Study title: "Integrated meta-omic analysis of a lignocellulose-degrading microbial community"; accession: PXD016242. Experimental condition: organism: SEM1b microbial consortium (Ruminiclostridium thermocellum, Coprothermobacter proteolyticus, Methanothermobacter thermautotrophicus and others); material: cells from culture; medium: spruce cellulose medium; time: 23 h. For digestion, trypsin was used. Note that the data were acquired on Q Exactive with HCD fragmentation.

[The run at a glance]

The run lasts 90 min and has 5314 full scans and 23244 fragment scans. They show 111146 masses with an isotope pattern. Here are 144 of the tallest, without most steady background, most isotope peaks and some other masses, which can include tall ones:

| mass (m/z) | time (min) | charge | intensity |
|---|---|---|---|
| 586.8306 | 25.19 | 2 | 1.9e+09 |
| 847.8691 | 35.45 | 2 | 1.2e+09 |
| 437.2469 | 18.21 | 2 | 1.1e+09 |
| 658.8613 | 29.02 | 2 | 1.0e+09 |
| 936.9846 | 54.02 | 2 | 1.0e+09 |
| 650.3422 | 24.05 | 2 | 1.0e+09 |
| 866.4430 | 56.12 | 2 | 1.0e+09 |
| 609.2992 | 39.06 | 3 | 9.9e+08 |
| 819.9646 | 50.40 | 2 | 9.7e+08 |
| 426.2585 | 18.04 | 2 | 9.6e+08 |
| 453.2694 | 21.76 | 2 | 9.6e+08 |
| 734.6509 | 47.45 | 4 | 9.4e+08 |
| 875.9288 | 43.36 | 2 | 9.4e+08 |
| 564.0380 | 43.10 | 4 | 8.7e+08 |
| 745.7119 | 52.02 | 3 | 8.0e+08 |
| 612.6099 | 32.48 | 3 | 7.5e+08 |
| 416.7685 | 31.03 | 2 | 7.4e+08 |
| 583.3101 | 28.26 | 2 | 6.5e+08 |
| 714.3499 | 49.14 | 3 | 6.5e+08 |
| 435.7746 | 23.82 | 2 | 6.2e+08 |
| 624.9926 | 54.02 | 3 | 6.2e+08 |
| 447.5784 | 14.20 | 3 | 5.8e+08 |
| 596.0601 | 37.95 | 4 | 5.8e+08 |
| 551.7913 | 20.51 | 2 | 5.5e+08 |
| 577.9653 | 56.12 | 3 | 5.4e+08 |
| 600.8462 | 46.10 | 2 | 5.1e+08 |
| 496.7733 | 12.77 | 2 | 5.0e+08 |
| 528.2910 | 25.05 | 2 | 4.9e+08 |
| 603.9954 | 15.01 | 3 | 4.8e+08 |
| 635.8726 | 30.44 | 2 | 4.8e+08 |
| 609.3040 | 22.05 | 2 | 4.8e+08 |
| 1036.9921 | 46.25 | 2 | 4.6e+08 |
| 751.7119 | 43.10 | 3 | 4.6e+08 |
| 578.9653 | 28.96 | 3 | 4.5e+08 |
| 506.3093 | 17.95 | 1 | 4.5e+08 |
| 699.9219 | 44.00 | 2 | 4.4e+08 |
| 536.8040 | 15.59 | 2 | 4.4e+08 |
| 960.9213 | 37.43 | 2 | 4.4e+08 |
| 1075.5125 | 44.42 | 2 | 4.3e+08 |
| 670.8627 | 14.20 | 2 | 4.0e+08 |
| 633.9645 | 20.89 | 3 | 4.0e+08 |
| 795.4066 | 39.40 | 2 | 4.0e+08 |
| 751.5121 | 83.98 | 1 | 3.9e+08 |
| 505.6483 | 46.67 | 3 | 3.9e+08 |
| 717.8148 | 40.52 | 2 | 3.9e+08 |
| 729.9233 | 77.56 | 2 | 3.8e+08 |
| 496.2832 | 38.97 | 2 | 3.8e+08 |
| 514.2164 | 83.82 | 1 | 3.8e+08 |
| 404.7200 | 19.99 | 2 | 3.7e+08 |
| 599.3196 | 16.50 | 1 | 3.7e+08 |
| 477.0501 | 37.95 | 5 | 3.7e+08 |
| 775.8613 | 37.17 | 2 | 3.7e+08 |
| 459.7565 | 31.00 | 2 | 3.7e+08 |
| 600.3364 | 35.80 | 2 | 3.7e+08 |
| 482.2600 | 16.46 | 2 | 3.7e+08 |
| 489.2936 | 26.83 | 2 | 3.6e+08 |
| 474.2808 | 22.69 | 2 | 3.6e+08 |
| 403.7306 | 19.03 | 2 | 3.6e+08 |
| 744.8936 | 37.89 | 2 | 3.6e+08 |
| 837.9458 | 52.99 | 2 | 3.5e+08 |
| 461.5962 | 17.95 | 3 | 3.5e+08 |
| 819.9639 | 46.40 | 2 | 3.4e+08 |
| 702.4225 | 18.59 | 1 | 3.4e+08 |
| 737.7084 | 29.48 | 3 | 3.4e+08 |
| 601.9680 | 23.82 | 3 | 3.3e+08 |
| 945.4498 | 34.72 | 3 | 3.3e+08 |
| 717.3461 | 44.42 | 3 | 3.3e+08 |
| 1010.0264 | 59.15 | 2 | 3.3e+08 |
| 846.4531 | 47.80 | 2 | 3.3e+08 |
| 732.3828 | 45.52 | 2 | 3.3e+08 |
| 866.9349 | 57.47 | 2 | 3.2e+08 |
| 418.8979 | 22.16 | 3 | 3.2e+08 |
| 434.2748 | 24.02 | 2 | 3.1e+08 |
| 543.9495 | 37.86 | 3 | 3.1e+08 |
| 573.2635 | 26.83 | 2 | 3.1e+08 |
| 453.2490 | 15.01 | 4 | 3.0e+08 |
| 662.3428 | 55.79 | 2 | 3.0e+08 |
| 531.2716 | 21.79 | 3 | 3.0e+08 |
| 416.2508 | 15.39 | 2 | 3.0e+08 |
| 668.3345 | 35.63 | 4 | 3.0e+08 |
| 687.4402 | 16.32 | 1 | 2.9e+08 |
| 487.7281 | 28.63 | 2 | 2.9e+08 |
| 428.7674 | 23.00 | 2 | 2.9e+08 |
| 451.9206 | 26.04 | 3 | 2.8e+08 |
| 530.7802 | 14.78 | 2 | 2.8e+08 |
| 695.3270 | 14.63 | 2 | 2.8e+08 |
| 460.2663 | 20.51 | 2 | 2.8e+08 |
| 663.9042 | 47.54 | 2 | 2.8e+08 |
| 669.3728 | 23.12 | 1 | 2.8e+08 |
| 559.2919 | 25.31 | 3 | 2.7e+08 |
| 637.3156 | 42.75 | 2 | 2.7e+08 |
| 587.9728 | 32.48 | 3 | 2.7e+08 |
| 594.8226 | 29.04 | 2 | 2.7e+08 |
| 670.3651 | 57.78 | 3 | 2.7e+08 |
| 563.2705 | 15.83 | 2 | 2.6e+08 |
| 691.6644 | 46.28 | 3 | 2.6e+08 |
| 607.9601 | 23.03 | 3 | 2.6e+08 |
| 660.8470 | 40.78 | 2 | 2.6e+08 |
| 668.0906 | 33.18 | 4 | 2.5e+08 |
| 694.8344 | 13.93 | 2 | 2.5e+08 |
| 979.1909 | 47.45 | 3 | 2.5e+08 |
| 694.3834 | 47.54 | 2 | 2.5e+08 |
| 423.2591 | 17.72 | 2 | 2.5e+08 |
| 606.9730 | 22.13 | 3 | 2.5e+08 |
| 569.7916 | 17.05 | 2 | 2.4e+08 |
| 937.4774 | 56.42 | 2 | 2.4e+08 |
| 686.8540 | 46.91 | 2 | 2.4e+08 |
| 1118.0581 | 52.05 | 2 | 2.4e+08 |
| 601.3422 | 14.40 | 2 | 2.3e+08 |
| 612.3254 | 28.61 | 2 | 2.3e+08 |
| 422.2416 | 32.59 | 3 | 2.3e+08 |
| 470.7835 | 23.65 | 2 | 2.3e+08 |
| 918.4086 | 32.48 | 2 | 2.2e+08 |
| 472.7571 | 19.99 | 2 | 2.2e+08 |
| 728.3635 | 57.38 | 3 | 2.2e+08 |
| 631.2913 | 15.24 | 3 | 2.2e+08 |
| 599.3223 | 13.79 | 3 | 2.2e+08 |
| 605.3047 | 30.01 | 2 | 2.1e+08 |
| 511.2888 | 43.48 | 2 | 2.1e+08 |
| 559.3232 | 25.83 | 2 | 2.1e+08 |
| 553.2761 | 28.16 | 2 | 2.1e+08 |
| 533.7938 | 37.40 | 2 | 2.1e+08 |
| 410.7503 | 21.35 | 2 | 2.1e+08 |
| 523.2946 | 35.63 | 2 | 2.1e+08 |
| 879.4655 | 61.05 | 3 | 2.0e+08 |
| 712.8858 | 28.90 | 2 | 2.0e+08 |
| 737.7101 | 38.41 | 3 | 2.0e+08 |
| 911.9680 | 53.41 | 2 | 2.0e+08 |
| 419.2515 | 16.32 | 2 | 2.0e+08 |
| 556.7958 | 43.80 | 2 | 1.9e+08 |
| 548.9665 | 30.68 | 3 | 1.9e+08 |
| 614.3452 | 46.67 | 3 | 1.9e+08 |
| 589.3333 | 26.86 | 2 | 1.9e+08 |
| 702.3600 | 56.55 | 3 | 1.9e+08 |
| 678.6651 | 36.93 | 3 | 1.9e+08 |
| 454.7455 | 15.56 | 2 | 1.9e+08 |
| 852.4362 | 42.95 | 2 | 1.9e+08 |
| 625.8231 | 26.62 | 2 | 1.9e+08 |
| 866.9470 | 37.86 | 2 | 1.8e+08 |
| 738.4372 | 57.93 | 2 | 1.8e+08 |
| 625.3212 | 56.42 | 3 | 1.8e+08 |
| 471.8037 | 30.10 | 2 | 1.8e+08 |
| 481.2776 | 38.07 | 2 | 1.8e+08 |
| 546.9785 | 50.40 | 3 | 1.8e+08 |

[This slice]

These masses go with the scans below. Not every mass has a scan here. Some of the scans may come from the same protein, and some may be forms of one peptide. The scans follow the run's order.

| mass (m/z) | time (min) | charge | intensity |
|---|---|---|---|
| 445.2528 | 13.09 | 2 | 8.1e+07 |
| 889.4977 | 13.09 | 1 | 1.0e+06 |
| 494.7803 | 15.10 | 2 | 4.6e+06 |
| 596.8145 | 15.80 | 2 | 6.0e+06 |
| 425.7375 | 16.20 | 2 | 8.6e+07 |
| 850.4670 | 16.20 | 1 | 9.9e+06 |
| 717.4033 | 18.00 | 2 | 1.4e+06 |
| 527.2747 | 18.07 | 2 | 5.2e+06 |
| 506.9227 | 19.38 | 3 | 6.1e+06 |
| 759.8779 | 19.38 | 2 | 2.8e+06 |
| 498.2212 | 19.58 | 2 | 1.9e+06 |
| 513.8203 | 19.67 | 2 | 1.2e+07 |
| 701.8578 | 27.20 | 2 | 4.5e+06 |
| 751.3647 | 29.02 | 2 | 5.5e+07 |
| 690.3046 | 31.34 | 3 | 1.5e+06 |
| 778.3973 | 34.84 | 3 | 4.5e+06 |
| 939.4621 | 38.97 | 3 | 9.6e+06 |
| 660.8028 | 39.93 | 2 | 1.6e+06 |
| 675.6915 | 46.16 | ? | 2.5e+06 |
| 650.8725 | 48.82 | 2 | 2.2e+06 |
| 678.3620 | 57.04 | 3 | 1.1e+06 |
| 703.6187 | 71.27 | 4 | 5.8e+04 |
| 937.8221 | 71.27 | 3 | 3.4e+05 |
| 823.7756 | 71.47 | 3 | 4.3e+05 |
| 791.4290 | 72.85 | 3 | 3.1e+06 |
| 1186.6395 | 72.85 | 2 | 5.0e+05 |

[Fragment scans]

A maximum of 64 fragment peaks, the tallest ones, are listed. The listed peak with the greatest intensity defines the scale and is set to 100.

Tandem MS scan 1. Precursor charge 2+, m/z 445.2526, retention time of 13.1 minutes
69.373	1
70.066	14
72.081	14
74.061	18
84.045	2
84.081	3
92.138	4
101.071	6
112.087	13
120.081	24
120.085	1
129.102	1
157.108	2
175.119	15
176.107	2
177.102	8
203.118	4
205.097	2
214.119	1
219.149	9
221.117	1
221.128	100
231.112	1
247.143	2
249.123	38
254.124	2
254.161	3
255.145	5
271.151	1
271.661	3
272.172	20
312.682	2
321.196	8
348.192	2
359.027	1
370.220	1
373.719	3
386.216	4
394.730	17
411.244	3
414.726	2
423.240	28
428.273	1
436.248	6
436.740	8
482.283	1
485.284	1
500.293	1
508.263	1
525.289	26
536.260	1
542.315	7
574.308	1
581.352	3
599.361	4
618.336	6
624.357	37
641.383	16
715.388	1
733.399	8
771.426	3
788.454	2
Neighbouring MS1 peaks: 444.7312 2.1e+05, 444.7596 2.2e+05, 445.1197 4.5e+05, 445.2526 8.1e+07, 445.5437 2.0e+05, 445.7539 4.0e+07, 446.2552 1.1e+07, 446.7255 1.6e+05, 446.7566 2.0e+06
Peak labels:
175.12: y1 +R
272.17: y2 +P
428.27: y3 +R
542.32: y4 +N
271.66: y4²⁺
641.38: y5 +V
321.20: y5²⁺
788.45: y6 +F
394.73: y6²⁺
249.12: b2 +TF
348.19: b3 +V
618.34: b5 +NR
715.39: b6 +P
157.11: y1-H2O
254.16: y2-H2O
255.15: y2-NH3
411.24: y3-NH3
525.29: y4-NH3
624.36: y5-NH3
312.68: y5-NH3²⁺
771.43: y6-NH3
386.22: y6-NH3²⁺
231.11: b2-H2O
74.06: a1
221.13: a2
436.25: parent-H2O²⁺
436.74: parent-NH3²⁺
214.12: int. VN
219.15: int. FV-CO
247.14: int. FV
271.15: int. NR
370.22: int. VNR
70.07: Imm-P
72.08: Imm-V
112.09: Imm-R-NH3
120.08: Imm-F
What it could be:
#1 TFVNRPR, very high, 99%
From: Corrinoid/iron-sulfur protein large subunit (acsC, F4LVQ0, Tepidanaerobacter acetatoxydans)

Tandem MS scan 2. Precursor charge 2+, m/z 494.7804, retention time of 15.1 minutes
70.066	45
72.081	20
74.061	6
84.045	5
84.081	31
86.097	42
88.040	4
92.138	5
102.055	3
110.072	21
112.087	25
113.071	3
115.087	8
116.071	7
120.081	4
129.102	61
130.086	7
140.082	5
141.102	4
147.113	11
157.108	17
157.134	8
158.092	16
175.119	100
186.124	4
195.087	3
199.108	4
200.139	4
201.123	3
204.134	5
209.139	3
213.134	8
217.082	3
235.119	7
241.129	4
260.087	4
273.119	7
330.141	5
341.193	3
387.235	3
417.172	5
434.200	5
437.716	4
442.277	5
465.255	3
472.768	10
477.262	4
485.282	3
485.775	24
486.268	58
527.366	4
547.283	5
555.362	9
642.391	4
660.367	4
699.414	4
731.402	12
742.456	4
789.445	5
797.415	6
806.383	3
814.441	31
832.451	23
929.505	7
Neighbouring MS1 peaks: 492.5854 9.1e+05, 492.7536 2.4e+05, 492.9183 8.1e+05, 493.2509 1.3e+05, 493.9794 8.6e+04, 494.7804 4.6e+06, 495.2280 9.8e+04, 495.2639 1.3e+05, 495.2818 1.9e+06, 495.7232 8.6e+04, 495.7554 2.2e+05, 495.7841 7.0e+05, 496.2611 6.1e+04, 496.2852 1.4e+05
Peak labels:
175.12: y1 +R
434.20: y4 +SGD
547.28: y5 +L
660.37: y6 +L
731.40: y7 +A
832.45: y8 +T
442.28: b4
555.36: b5 +L
642.39: b6 +S
699.41: b7 +G
814.44: b8 +D
157.11: y1-H2O
158.09: y1-NH3
273.12: y2-NH3
330.14: y3-NH3
417.17: y4-NH3
241.13: b2-NH3
797.42: b8-NH3
527.37: a5
485.78: parent-H2O²⁺
486.27: parent-NH3²⁺
201.12: int. LS
260.09: int. SGD
74.06: Imm-T
86.10: Imm-L/I
88.04: Imm-D
112.09: Imm-R-NH3
What it could be:
#1 RTALLSGDR, very high, 99%
From: Corrinoid/iron-sulfur protein large subunit (acsC, F4LVQ0, Tepidanaerobacter acetatoxydans)

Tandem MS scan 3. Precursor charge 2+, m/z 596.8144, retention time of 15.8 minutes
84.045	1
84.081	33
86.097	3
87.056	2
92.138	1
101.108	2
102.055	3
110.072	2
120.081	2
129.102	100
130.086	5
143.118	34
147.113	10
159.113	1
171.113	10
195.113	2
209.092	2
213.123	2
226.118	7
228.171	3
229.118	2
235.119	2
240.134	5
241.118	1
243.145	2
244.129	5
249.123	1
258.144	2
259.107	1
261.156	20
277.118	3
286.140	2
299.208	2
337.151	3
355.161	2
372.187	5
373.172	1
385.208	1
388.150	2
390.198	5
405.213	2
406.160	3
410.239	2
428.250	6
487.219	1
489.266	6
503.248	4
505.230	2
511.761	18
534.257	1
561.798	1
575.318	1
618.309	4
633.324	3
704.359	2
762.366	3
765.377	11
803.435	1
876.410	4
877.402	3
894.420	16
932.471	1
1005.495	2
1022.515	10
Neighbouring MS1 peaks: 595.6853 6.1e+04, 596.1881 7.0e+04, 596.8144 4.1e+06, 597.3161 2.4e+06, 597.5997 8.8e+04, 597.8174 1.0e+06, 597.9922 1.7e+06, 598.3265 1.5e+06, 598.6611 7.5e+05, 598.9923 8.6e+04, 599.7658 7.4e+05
Peak labels:
147.11: y1 +K
261.16: y2 +N
390.20: y3 +E
489.27: y4 +V
618.31: y5 +E
765.38: y6 +F
894.42: y7 +E
1022.52: y8 +K
511.76: y8²⁺
171.11: b2 +AV
299.21: b3 +K
428.25: b4 +E
575.32: b5 +F
704.36: b6 +E
803.44: b7 +V
932.47: b8 +E
129.10: y1-H2O
130.09: y1-NH3
243.15: y2-H2O
244.13: y2-NH3
372.19: y3-H2O
373.17: y3-NH3
876.41: y7-H2O
1005.50: y8-NH3
503.25: y8-NH3²⁺
410.24: b4-H2O
143.12: a2
228.17: int. VK
229.12: int. EV
240.13: int. KE-H2O
249.12: int. EF-CO
258.14: int. KE
259.11: int. EF-H2O
277.12: int. EF
388.15: int. EFE-H2O
405.21: int. KEF
406.16: int. EFE
505.23: int. EFEV
534.26: int. KEFE
84.05: Imm-E-H2O
84.08: Imm-K-NH3
87.06: Imm-N
101.11: Imm-K
102.06: Imm-E
120.08: Imm-F
What it could be:
#1 AVKEFEVENK, very high, 99%
From: Corrinoid/iron-sulfur protein large subunit (acsC, F4LVQ0, Tepidanaerobacter acetatoxydans)

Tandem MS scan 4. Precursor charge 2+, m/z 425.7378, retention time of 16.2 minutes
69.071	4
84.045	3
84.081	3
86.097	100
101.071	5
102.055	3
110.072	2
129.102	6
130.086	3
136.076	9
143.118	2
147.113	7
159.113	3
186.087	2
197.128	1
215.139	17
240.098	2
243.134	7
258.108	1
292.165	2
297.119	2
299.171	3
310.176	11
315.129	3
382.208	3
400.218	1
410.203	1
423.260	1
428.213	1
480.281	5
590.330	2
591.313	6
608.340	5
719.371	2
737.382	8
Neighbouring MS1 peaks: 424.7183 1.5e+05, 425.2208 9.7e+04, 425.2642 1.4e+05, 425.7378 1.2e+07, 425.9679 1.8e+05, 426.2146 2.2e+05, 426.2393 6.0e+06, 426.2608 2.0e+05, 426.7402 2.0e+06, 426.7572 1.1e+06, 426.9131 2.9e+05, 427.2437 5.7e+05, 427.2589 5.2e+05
Peak labels:
147.11: y1 +K
310.18: y2 +Y
423.26: y3 +I
480.28: y4 +G
608.34: y5 +Q
737.38: y6 +E
243.13: b2 +IE
428.21: b4 +QG
129.10: y1-H2O
130.09: y1-NH3
292.17: y2-H2O
591.31: y5-NH3
719.37: y6-H2O
410.20: b4-H2O
215.14: a2
400.22: a4
186.09: int. QG
240.10: int. EQ-H2O
258.11: int. EQ
297.12: int. EQG-H2O
299.17: int. QGI
315.13: int. EQG
84.05: Imm-E-H2O
84.08: Imm-K-NH3
86.10: Imm-L/I
101.07: Imm-Q
102.06: Imm-E
136.08: Imm-Y
What it could be:
#1 IEQGIYK, very high, 99%
From: Corrinoid/iron-sulfur protein large subunit (acsC, F4LVQ0, Tepidanaerobacter acetatoxydans)

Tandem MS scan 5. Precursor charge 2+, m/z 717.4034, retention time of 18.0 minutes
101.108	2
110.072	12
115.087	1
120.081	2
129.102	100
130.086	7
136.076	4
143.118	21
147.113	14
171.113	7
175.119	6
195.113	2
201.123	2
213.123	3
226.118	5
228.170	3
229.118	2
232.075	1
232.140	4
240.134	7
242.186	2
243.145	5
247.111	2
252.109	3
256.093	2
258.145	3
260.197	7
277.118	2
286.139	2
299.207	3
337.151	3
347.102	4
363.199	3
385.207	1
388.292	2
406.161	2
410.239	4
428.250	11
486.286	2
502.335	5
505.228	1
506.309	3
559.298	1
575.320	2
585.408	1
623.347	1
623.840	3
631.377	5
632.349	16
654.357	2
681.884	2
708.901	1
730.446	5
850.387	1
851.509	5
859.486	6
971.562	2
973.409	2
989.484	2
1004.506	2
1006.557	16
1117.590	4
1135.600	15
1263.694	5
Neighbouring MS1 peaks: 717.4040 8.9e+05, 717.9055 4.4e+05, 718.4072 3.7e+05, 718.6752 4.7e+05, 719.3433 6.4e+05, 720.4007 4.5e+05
Compared with scan 3, this peptide measures about 241.18 Da heavier. The peaks in common include that scan's b2, b3, b4, b5 and y1. Moved by the same mass: scan 3's y2 to 502.34 (y4 here), y3 to 631.38 (y5 here), y4 to 730.45 (y6 here), y5 to 859.49 (y7 here), y6 to 1006.56 (y8 here).
Peak labels:
147.11: y1 +K
388.29: y3 +K[Methyl]V
502.34: y4 +N
631.38: y5 +E
730.45: y6 +V
859.49: y7 +E
1006.56: y8 +F
1135.60: y9 +E
1263.69: y10 +K
632.35: y10²⁺
681.88: y11²⁺ +V
171.11: b2 +AV
299.21: b3 +K
428.25: b4 +E
575.32: b5 +F
129.10: y1-H2O
130.09: y1-NH3
228.17: y2-H2O
1117.59: y9-H2O
559.30: y9-H2O²⁺
623.35: y10-H2O²⁺
623.84: y10-NH3²⁺
410.24: b4-H2O
143.12: a2
201.12: int. EV-CO
229.12: int. EV
240.13: int. KE-H2O
242.19: int. K[Methyl]V
258.15: int. KE
277.12: int. EF
406.16: int. EFE
505.23: int. EFEV
101.11: Imm-K
120.08: Imm-F
What it could be:
#1 AVKEFEVENK[Methyl]VK, low, 55%
From: Corrinoid/iron-sulfur protein large subunit (acsC, F4LVQ0, Tepidanaerobacter acetatoxydans), if the peptide is right

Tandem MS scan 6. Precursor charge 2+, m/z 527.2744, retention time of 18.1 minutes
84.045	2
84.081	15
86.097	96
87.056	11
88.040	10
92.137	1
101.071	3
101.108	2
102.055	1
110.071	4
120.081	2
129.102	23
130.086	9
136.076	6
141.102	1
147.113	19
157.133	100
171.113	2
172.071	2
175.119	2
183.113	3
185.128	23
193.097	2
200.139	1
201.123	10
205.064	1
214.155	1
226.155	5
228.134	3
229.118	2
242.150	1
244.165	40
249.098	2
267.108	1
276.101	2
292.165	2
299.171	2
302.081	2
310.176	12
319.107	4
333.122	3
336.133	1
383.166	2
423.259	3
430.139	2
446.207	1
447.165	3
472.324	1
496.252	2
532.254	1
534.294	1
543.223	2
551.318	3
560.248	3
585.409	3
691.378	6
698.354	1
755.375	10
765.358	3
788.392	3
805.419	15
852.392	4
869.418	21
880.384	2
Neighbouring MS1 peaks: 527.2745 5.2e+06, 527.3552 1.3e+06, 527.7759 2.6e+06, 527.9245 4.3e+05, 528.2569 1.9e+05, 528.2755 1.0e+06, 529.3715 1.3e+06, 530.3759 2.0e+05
Peak labels:
147.11: y1 +K
310.18: y2 +Y
423.26: y3 +I
551.32: y4 +Q
698.35: y5 +M[Oxidation]
755.38: y6 +G
869.42: y7 +N
185.13: b2 +AL
299.17: b3 +N
129.10: y1-H2O
130.09: y1-NH3
292.17: y2-H2O
534.29: y4-NH3
691.38: y6-CH4SO
805.42: y7-CH4SO
852.39: y7-NH3
157.13: a2
172.07: int. NG
200.14: int. LN-CO
205.06: int. GM[Oxidation]
214.16: int. QI-CO
228.13: int. LN
242.15: int. QI
276.10: int. M[Oxidation]Q
319.11: int. NGM[Oxidation]
333.12: int. GM[Oxidation]Q
446.21: int. GM[Oxidation]QI
447.17: int. NGM[Oxidation]Q
84.05: Imm-Q-NH3
84.08: Imm-K-NH3
86.10: Imm-L/I
87.06: Imm-N
101.07: Imm-Q
101.11: Imm-K
136.08: Imm-Y
What it could be:
#1 ALNGM[Oxidation]QIYK, very high, 99%
From: Corrinoid/iron-sulfur protein large subunit (acsC, F4LVQ0, Tepidanaerobacter acetatoxydans)

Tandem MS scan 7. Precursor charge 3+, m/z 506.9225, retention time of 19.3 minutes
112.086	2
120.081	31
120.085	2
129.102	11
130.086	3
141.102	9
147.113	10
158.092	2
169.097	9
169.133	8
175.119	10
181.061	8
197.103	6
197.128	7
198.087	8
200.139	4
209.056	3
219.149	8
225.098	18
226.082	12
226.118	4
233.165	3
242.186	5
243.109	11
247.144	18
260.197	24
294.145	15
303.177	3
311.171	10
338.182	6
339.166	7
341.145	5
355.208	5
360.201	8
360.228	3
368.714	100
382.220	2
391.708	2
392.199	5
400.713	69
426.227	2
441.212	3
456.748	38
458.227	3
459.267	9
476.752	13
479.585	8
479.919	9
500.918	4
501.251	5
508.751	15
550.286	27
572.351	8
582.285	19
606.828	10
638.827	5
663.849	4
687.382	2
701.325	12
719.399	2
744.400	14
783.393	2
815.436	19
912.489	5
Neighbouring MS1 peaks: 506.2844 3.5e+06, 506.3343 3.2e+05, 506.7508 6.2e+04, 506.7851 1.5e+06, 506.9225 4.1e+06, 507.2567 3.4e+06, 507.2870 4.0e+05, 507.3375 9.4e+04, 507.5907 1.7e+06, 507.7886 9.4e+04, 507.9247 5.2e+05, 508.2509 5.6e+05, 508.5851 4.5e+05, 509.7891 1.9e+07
Peak labels:
175.12: y1 +R
400.71: y6²⁺
458.23: y7²⁺ +D
508.75: y8²⁺ +T
582.29: y9²⁺ +F
638.83: y10²⁺ +I
243.11: b2 +QN
158.09: y1-NH3
355.21: y3-CH4SO
783.39: y6-NH3
368.71: y6-CH4SO²⁺
392.20: y6-NH3²⁺
426.23: y7-CH4SO²⁺
476.75: y8-CH4SO²⁺
550.29: y9-CH4SO²⁺
606.83: y10-CH4SO²⁺
225.10: b2-H2O
226.08: b2-NH3
338.18: b3-H2O
339.17: b3-NH3
701.33: b6-H2O
500.92: parent-H2O³⁺
341.15: int. DPQ
382.22: int. PQR
112.09: Imm-R-NH3
120.08: Imm-F
501.25: parent-H2O³⁺+i
What it could be:
#1 QNIFTDPQRPM[Oxidation]R, very high, 99%
From: Corrinoid/iron-sulfur protein large subunit (acsC, F4LVQ0, Tepidanaerobacter acetatoxydans)

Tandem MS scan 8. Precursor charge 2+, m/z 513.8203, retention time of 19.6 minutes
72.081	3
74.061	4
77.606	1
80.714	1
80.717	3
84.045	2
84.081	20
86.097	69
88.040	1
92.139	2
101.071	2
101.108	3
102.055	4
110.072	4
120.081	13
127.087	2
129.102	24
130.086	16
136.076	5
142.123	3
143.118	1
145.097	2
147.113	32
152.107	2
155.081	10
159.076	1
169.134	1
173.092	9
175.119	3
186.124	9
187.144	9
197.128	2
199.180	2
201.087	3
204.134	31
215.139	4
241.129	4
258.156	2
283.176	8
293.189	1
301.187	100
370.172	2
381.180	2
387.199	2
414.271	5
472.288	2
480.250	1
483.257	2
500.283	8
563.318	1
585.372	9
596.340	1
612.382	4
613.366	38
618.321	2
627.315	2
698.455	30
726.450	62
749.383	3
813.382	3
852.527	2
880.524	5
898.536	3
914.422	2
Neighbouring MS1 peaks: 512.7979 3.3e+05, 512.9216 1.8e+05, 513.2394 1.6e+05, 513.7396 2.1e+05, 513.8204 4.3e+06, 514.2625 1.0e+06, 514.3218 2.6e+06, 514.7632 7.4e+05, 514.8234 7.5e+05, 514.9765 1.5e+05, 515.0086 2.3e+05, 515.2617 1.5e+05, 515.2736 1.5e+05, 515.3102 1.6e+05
Peak labels:
147.11: y1 +K
204.13: y2 +G
301.19: y3 +P
414.27: y4 +I
258.16: b2 +TR
387.20: b3 +E
500.28: b4 +L
613.37: b5 +I
726.45: b6 +I
880.52: b8 +PG
129.10: y1-H2O
130.09: y1-NH3
186.12: y2-H2O
283.18: y3-H2O
241.13: b2-NH3
370.17: b3-NH3
483.26: b4-NH3
596.34: b5-NH3
74.06: a1
472.29: a4
585.37: a5
698.46: a6
852.53: a8
127.09: int. PG-CO
155.08: int. PG
84.05: Imm-E-H2O
84.08: Imm-K-NH3
86.10: Imm-L/I
101.11: Imm-K
102.06: Imm-E
What it could be:
#1 TRELIIPGK, very high, 99%
From: Corrinoid/iron-sulfur protein large subunit (acsC, F4LVQ0, Tepidanaerobacter acetatoxydans)

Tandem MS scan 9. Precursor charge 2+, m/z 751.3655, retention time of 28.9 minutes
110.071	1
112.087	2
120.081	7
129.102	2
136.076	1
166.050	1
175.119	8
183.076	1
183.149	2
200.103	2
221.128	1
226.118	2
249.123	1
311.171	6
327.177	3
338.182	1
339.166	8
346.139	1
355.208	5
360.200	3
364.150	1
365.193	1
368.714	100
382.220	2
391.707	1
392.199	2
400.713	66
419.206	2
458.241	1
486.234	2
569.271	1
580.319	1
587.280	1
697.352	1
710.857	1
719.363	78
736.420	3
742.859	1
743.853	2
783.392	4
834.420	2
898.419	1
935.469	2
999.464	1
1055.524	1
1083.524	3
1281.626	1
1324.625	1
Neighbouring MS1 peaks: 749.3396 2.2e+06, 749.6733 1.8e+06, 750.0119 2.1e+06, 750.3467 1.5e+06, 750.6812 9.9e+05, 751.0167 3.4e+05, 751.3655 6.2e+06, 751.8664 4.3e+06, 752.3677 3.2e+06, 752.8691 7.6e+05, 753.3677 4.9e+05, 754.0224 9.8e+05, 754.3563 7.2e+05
Peak labels:
175.12: y1 +R
419.21: y3 +PM[Oxidation]
400.71: y6²⁺ +PQR
339.17: b3 +[Gln->pyro-Glu]-QNI
486.23: b4 +F
587.28: b5 +T
1083.52: b9
355.21: y3-CH4SO
736.42: y6-CH4SO
783.39: y6-NH3
368.71: y6-CH4SO²⁺
392.20: y6-NH3²⁺
898.42: y7-NH3
999.46: y8-NH3
569.27: b5-H2O
311.17: a3
458.24: a4
1055.52: a9
719.36: parent-CH4SO²⁺
346.14: int. FTD-H2O
364.15: int. FTD
382.22: int. PQR
112.09: Imm-R-NH3
120.08: Imm-F
What it could be:
#1 [Gln->pyro-Glu]-QNIFTDPQRPM[Oxidation]R, very high, 99%
From: Corrinoid/iron-sulfur protein large subunit (acsC, F4LVQ0, Tepidanaerobacter acetatoxydans)

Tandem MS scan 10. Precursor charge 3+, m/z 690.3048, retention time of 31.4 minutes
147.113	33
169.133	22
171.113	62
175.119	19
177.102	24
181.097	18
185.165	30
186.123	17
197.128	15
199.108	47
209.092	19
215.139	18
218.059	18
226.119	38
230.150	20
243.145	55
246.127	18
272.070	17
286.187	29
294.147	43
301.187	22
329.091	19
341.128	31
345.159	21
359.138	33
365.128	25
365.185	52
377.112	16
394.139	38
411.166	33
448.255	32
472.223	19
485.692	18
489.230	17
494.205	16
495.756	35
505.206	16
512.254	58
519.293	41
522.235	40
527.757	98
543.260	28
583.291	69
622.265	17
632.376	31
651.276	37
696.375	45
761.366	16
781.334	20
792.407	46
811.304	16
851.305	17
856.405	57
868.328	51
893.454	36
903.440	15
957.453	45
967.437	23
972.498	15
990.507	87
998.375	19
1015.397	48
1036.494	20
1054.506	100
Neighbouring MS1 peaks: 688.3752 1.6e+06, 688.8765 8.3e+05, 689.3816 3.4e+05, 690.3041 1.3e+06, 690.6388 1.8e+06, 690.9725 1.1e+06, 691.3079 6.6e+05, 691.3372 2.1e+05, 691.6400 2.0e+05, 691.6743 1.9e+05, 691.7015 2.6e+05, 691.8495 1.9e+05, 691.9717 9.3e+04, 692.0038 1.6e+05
Peak labels:
147.11: y1 +K
294.15: y2 +M[Oxidation]
365.19: y3 +A
512.25: y4 +F
583.29: y5 +A
696.38: y6 +L
856.41: y7 +C[Carbamidomethyl]
957.45: y8 +T
1054.51: y9 +P
527.76: y9²⁺
243.15: b2 +KN
394.14: b3 +C[Trioxidation]
522.24: b4 +K
651.28: b5 +E
811.30: b6 +C[Carbamidomethyl]
868.33: b7 +G
1015.40: b8 +F
230.15: y2-CH4SO
301.19: y3-CH4SO
448.26: y4-CH4SO
519.29: y5-CH4SO
632.38: y6-CH4SO
792.41: y7-CH4SO
893.45: y8-CH4SO
990.51: y9-CH4SO
1036.49: y9-H2O
495.76: y9-CH4SO²⁺
226.12: b2-NH3
377.11: b3-NH3
505.21: b4-NH3
851.31: b7-NH3
998.38: b8-NH3
171.11: int. PT-CO
181.10: int. PT-H2O
199.11: int. PT
218.06: int. C[Carbamidomethyl]G
341.13: int. PTC[Carbamidomethyl]-H2O
345.16: int. C[Carbamidomethyl]LA
359.14: int. PTC[Carbamidomethyl]
365.13: int. C[Carbamidomethyl]GF
472.22: int. PTC[Carbamidomethyl]L
543.26: int. PTC[Carbamidomethyl]LA
What it could be:
#1 KNC[Trioxidation]KEC[Carbamidomethyl]GFPTC[Carbamidomethyl]LAFAM[Oxidation]K, low, 60%
From: Corrinoid/iron-sulfur protein large subunit (acsC, F4LVQ0, Tepidanaerobacter acetatoxydans), if the peptide is right

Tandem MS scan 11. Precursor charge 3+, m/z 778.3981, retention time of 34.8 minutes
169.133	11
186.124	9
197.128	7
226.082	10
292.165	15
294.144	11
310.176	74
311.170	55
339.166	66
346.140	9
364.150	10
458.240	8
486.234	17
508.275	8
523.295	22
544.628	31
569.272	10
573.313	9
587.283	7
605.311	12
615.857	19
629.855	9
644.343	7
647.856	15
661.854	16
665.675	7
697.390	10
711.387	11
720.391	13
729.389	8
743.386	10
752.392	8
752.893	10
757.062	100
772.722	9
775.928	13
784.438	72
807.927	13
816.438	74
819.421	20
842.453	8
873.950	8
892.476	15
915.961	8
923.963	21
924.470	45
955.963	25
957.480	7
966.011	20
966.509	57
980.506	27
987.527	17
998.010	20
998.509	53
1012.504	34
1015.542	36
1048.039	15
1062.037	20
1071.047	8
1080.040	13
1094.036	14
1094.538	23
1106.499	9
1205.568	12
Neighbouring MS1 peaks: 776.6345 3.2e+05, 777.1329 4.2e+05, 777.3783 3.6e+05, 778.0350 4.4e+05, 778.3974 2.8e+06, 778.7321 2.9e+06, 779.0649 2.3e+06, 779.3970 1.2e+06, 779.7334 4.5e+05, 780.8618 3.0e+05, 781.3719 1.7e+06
Relative to scan 9, this peptide measures about 831.46 Da heavier. Shared peaks include that scan's b3, b4 and b5. Moved by the same mass, divided by the ion's charge: scan 9's y6²⁺ to 816.44 (y13²⁺ here).
Peak labels:
310.18: y2 +YK
816.44: y13²⁺
873.95: y14²⁺ +D
924.47: y15²⁺ +T
998.01: y16²⁺ +F
665.68: y16³⁺
226.08: b2 +[Gln->pyro-Glu]-QN
339.17: b3 +I
486.23: b4 +F
587.28: b5 +T
955.96: b16²⁺
1012.50: b17²⁺ +I
1094.04: b18²⁺ +Y
292.17: y2-H2O
784.44: y13-CH4SO²⁺
807.93: y13-NH3²⁺
892.48: y15-CH4SO²⁺
915.96: y15-NH3²⁺
966.01: y16-CH4SO²⁺
569.27: b5-H2O
311.17: a3
458.24: a4
757.06: parent-CH4SO³⁺
772.72: parent-NH3³⁺
346.14: int. FTD-H2O
364.15: int. FTD
1094.54: b18²⁺+i
What it could be:
#1 [Gln->pyro-Glu]-QNIFTDPQRPM[Oxidation]RIEQGIYK, high, 90%
From: Corrinoid/iron-sulfur protein large subunit (acsC, F4LVQ0, Tepidanaerobacter acetatoxydans)

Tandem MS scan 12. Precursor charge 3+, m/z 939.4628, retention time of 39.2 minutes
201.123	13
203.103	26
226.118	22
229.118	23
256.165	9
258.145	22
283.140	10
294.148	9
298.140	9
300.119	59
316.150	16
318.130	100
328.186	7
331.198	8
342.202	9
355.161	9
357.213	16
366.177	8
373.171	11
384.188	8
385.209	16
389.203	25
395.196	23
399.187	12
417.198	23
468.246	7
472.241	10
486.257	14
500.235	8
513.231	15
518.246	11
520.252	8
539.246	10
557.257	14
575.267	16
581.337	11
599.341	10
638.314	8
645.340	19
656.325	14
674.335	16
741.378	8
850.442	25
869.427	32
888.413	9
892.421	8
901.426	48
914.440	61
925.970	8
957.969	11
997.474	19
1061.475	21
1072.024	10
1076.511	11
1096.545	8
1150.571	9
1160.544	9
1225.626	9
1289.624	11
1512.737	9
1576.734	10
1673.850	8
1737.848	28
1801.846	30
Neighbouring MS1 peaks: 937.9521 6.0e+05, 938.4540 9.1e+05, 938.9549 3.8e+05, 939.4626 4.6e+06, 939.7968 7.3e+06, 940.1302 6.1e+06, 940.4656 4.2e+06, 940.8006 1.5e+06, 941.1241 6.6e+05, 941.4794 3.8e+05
Peak labels: none made
What it could be: no reliable match

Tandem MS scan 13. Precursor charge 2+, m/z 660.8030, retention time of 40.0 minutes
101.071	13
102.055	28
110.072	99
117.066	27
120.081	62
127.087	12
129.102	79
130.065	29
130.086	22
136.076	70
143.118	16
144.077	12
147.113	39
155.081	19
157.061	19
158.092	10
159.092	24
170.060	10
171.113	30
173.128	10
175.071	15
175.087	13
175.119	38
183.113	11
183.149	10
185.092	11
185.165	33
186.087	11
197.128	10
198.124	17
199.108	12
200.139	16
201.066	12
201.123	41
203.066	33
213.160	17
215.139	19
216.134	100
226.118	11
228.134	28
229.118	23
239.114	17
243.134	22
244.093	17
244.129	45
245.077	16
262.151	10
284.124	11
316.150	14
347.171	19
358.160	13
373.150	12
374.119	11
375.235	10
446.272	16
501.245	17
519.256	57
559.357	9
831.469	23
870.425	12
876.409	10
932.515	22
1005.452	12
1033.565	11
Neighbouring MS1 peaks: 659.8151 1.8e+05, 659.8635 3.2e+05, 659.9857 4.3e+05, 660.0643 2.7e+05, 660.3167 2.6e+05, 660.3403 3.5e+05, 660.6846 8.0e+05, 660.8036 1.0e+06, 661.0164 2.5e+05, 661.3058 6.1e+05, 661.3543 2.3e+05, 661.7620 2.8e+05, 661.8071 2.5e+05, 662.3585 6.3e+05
Peak labels:
147.11: y1 +K
519.26: y4 +PGW[Dioxidation]
876.41: y7 +DEL
1005.45: y8 +E
203.07: b2 +SD
316.15: b3 +I
129.10: y1-H2O
130.09: y1-NH3
347.17: y2-H2O
501.25: y4-H2O
175.07: a2
102.06: Imm-E
159.09: Imm-W
What it could be:
#1 SDIEDELPGW[Dioxidation]K, low, 40%
From: Corrinoid/iron-sulfur protein large subunit (acsC, F4LVQ0, Tepidanaerobacter acetatoxydans), if the peptide is right

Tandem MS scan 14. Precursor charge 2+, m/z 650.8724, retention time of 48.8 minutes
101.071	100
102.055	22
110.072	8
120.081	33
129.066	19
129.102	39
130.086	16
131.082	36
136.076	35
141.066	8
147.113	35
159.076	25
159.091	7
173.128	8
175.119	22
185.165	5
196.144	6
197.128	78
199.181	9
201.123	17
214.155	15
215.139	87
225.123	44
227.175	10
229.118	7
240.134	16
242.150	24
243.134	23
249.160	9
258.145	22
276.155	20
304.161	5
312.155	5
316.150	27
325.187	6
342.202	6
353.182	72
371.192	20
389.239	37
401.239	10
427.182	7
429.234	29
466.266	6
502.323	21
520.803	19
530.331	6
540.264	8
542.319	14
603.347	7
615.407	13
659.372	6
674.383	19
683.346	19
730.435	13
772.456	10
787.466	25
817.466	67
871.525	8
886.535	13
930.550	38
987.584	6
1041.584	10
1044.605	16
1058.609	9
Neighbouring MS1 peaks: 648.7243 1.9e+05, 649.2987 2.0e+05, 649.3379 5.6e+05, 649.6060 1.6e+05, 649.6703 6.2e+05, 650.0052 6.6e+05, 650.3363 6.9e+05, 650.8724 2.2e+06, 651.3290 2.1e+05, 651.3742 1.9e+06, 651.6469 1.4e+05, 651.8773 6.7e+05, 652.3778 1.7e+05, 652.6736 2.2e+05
Peak labels:
147.11: y1 +K
276.16: y2 +E
389.24: y3 +L
502.32: y4 +I
615.41: y5 +I
730.44: y6 +D
817.47: y7 +S
930.55: y8 +I
1058.61: y9 +Q
243.13: b2 +EL
371.19: b3 +Q
129.10: y1-H2O
130.09: y1-NH3
258.15: y2-H2O
1041.58: y9-NH3
520.80: y9-H2O²⁺
225.12: b2-H2O
353.18: b3-H2O
466.27: b4-H2O
102.06: a1
215.14: a2
173.13: int. IS-CO
199.18: int. II-CO
201.12: int. IS
214.16: int. LQ-CO
227.18: int. II
229.12: int. DI
242.15: int. LQ
316.15: int. ISD
342.20: int. DII
429.23: int. ISDI
101.07: Imm-Q
What it could be:
#1 ELQISDIILEK, very high, 99%
From: Sulfatase (Cthe_0174, A3DBT6, Acetivibrio thermocellus)
Probably mixed in: GTVGTVIASLVER/2 at m/z 651.38, with b2 159.08, y1 175.12, y2 304.16, y5 603.35, y6 674.38, y7 787.47, y8 886.54, y9 987.58, y10 1044.61

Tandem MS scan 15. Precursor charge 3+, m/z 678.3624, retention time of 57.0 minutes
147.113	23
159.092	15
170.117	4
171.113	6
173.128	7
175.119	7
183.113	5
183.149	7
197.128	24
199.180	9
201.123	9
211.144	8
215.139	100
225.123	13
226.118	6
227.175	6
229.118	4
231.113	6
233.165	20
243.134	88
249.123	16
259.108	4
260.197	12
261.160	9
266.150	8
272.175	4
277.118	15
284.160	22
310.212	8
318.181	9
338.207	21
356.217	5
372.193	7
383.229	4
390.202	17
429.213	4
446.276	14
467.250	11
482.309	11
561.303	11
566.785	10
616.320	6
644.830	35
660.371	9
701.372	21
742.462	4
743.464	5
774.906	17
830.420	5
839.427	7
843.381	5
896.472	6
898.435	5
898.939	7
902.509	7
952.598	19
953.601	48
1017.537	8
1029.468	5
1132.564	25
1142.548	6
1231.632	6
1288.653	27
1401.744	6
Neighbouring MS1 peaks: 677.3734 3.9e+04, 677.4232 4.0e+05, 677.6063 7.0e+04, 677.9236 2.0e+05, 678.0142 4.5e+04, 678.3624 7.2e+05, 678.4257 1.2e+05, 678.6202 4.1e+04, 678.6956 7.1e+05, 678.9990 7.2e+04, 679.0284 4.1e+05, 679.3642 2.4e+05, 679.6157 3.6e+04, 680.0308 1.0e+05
Peak labels:
147.11: y1 +K
260.20: y2 +I
446.28: y3 +W
561.30: y4 +D
660.37: y5 +V
902.51: y7 +NK
1017.54: y8 +D
1132.56: y9 +D
566.79: y9²⁺
1231.63: y10 +V
616.32: y10²⁺
1288.65: y11 +G
644.83: y11²⁺
1401.74: y12 +L
701.37: y12²⁺
774.91: y13²⁺ +F
839.43: y14²⁺ +E
243.13: b2 +EL
356.22: b3 +L
830.42: y14-H2O²⁺
225.12: b2-H2O
338.21: b3-H2O
467.25: b4-H2O
215.14: a2
171.11: int. LG
199.18: int. LL-CO
227.18: int. LL
233.17: int. FL-CO
249.12: int. EF-CO
259.11: int. EF-H2O
261.16: int. FL
277.12: int. EF
318.18: int. FLG
372.19: int. LEF-H2O
390.20: int. LEF
159.09: Imm-W
What it could be:
#1 ELLEFLGVDDNKVDWIK, very high, 99%
From: Sulfatase (Cthe_0174, A3DBT6, Acetivibrio thermocellus)

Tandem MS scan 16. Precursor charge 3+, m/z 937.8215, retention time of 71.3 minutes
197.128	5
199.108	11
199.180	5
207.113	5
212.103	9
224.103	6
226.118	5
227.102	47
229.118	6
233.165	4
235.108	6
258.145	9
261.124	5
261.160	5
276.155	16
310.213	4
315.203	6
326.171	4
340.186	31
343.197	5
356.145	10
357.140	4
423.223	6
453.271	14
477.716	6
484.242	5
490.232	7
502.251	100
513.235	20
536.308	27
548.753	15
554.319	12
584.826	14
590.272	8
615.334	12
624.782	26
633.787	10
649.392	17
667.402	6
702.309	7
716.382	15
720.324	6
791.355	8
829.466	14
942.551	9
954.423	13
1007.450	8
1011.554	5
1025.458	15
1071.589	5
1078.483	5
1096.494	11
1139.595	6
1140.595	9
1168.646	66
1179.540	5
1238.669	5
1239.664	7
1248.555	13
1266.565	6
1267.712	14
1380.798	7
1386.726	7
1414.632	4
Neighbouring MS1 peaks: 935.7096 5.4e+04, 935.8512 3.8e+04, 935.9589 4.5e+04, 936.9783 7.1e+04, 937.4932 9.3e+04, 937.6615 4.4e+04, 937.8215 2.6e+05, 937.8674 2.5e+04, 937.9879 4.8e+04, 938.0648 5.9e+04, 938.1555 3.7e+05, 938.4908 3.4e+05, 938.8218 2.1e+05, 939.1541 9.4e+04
Peak labels:
276.16: y2 +EK
502.25: y4 +PE
615.33: y5 +I
716.38: y6 +T
829.47: y7 +L
942.55: y8 +I
1071.59: y9 +E
1168.65: y10 +P
584.83: y10²⁺
1267.71: y11 +V
1380.80: y12 +I
343.20: b4
490.23: b5 +M[Oxidation]
720.32: b7 +TE
791.36: b8 +A
954.42: b9 +Y
1025.46: b10 +A
1096.49: b11 +A
258.15: y2-H2O
484.24: y4-H2O
212.10: b3-H2O
702.31: b7-H2O
1007.45: b10-H2O
1078.48: b11-H2O
1179.54: b12-H2O
1266.57: b13-H2O
315.20: a4
197.13: int. VP
199.11: int. PE-CO
207.11: int. AY-CO
227.10: int. PE
233.17: int. FI-CO
235.11: int. AY
261.16: int. FI
310.21: int. IVP
326.17: int. VPE
340.19: int. PEI
356.15: int. PEE
453.27: int. PEIL
554.32: int. PEILT
667.40: int. PEILTI
What it could be:
#1 ASALM[Oxidation]TEAYAATSFIVPEILTIPEEK, very high, 99%
From: Oligopeptidase F (Cthe_2452, A3DI75, Acetivibrio thermocellus)

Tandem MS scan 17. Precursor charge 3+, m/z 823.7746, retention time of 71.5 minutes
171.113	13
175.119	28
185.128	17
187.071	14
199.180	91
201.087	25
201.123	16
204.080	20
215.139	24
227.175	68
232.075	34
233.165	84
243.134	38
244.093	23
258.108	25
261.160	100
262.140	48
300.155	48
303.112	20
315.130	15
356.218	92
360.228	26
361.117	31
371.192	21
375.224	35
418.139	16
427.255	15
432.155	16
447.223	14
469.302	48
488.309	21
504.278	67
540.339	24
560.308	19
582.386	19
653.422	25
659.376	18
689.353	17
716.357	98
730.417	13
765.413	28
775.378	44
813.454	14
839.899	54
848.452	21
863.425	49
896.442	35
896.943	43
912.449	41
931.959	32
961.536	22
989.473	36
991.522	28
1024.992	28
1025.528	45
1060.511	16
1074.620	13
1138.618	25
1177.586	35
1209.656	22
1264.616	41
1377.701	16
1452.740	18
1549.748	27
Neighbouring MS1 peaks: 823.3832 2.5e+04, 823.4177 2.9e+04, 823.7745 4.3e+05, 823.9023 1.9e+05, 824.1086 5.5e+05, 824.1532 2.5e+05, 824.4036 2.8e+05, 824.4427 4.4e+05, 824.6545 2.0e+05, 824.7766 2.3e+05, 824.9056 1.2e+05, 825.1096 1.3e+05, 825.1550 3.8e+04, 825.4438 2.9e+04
Peak labels:
262.14: y2 +DK
375.22: y3 +L
488.31: y4 +L
765.41: y6 +NY
912.45: y7 +M[Oxidation]
1025.53: y8 +L
1138.62: y9 +L
1209.66: y10 +A
1452.74: y12 +NE
261.16: b2 +IF
360.23: b3 +V
560.31: b5 +AE
659.38: b6 +V
730.42: b7 +A
848.45: y7-CH4SO
961.54: y8-CH4SO
1074.62: y9-CH4SO
233.17: a2
300.16: int. VAE
315.13: int. NEA
371.19: int. AEVA
427.26: int. EALL
447.22: int. FVAE
What it could be:
#1 IFVAEVASTVNEALLM[Oxidation]NYLLDK, very high, 99%
From: Oligopeptidase F (Cthe_2452, A3DI75, Acetivibrio thermocellus)
Probably mixed in: LIELLAC[Carbamidomethyl]AEC[Carbamidomethyl]AADALEGDLSGEKFPDSLER/4 at m/z 823.90, with y1 175.12, b2 227.18, b3 356.22, b4 469.30, y4 504.28, b5 582.39, b6 653.42, y6 716.36, b7 813.45, y7 863.43, y8 991.52, y10 1177.59, y11 1264.62, y12 1377.70, y14 1549.75

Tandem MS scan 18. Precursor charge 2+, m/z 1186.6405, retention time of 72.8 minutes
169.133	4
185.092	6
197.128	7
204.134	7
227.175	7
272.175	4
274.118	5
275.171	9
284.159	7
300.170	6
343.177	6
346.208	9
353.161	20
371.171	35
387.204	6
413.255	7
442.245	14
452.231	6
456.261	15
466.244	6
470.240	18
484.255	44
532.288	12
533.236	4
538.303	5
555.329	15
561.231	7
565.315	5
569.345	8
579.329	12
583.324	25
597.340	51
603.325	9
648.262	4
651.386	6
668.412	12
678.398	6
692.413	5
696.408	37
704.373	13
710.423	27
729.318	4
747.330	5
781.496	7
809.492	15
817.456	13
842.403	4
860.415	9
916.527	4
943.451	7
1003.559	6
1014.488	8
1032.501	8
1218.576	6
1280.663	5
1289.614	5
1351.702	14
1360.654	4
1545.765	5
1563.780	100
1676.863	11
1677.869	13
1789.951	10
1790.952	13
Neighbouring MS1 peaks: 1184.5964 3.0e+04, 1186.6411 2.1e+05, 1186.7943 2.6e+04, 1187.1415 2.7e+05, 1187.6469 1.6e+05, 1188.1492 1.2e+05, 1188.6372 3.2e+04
Peak labels:
204.13: y2 +GK
275.17: y3 +A
346.21: y4 +A
532.29: y5 +W
603.33: y6 +A
704.37: y7 +T
817.46: y8 +L
916.53: y9 +V
1003.56: y10 +S
1280.66: y13 +GGY
1351.70: y14 +A
1563.78: y16 +PD
1676.86: y17 +I
1789.95: y18 +L
197.13: b2 +VP
284.16: b3 +S
470.24: b4 +W
583.32: b5 +I
696.41: b6 +L
809.49: b7 +I
1545.77: y16-H2O
452.23: b4-H2O
565.32: b5-H2O
678.40: b6-H2O
169.13: a2
442.25: a4
555.33: a5
668.41: a6
781.50: a7
185.09: int. PS
227.18: int. IL
272.18: int. WI-CO
274.12: int. SW
300.17: int. WI
353.16: int. PSW-H2O
371.17: int. PSW
387.20: int. SWI
413.26: int. WIL
484.26: int. PSWI
561.23: int. PDAGGY
597.34: int. PSWIL
710.42: int. PSWILI
1677.87: y17+i
1790.95: y18+i
What it could be:
#1 VPSWILIPDAGGYSVLTAWAAGK, very high, 99%
From: Corrinoid/iron-sulfur protein large subunit (acsC, F4LVQ0, Tepidanaerobacter acetatoxydans)

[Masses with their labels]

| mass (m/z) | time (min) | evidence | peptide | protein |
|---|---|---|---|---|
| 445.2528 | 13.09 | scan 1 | TFVNRPR | acsC |
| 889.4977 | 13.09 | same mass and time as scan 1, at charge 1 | TFVNRPR | acsC |
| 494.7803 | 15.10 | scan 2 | RTALLSGDR | acsC |
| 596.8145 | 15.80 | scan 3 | AVKEFEVENK | acsC |
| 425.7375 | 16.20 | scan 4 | IEQGIYK | acsC |
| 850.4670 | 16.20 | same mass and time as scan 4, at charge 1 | IEQGIYK | acsC |
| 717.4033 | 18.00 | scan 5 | AVKEFEVENK[Methyl]VK (uncertain) | acsC, if the peptide is right |
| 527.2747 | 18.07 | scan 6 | ALNGM[Oxidation]QIYK | acsC |
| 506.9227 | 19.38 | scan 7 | QNIFTDPQRPM[Oxidation]R | acsC |
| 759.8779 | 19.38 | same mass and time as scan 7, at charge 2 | QNIFTDPQRPM[Oxidation]R | acsC |
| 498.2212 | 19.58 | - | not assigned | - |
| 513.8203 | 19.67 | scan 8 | TRELIIPGK | acsC |
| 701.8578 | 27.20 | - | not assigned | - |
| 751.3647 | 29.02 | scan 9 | [Gln->pyro-Glu]-QNIFTDPQRPM[Oxidation]R | acsC |
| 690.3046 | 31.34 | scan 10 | KNC[Trioxidation]KEC[Carbamidomethyl]GFPTC[Carbamidomethyl]LAFAM[Oxidation]K (uncertain) | acsC, if the peptide is right |
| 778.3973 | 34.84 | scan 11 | [Gln->pyro-Glu]-QNIFTDPQRPM[Oxidation]RIEQGIYK | acsC |
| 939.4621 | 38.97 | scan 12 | not assigned | - |
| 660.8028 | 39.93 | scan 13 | SDIEDELPGW[Dioxidation]K (only a guess) | acsC, if the peptide is right |
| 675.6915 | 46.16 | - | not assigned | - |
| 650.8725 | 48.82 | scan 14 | ELQISDIILEK | Sulfatase (A3DBT6) |
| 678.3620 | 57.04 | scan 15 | ELLEFLGVDDNKVDWIK | Sulfatase (A3DBT6) |
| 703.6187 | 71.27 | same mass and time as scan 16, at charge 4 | ASALM[Oxidation]TEAYAATSFIVPEILTIPEEK | Oligopeptidase F (A3DI75) |
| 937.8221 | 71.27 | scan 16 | ASALM[Oxidation]TEAYAATSFIVPEILTIPEEK | Oligopeptidase F (A3DI75) |
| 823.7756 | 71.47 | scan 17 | IFVAEVASTVNEALLM[Oxidation]NYLLDK | Oligopeptidase F (A3DI75) |
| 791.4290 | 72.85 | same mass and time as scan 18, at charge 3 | VPSWILIPDAGGYSVLTAWAAGK | acsC |
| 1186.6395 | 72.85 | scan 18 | VPSWILIPDAGGYSVLTAWAAGK | acsC |

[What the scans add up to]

- Scans 1, 2, 3, 4, 6, 7, 8, 9, 11 and 18: 9 peptides of Corrinoid/iron-sulfur protein large subunit (acsC, F4LVQ0, Tepidanaerobacter acetatoxydans). These scans cover residues 2-10, 87-93, 251-259, 312-330, 362-384, 393-402 and 405-413 of its 454 residues. Scans 5, 10 and 13 may belong here too.
- Scans 14 and 15: 2 peptides of Sulfatase (Cthe_0174, A3DBT6, Acetivibrio thermocellus). These scans cover residues 497-513 and 613-623 of its 630 residues.
- Scans 16 and 17: 2 peptides of Oligopeptidase F (Cthe_2452, A3DI75, Acetivibrio thermocellus). These scans cover residues 102-127 and 418-439 of its 602 residues.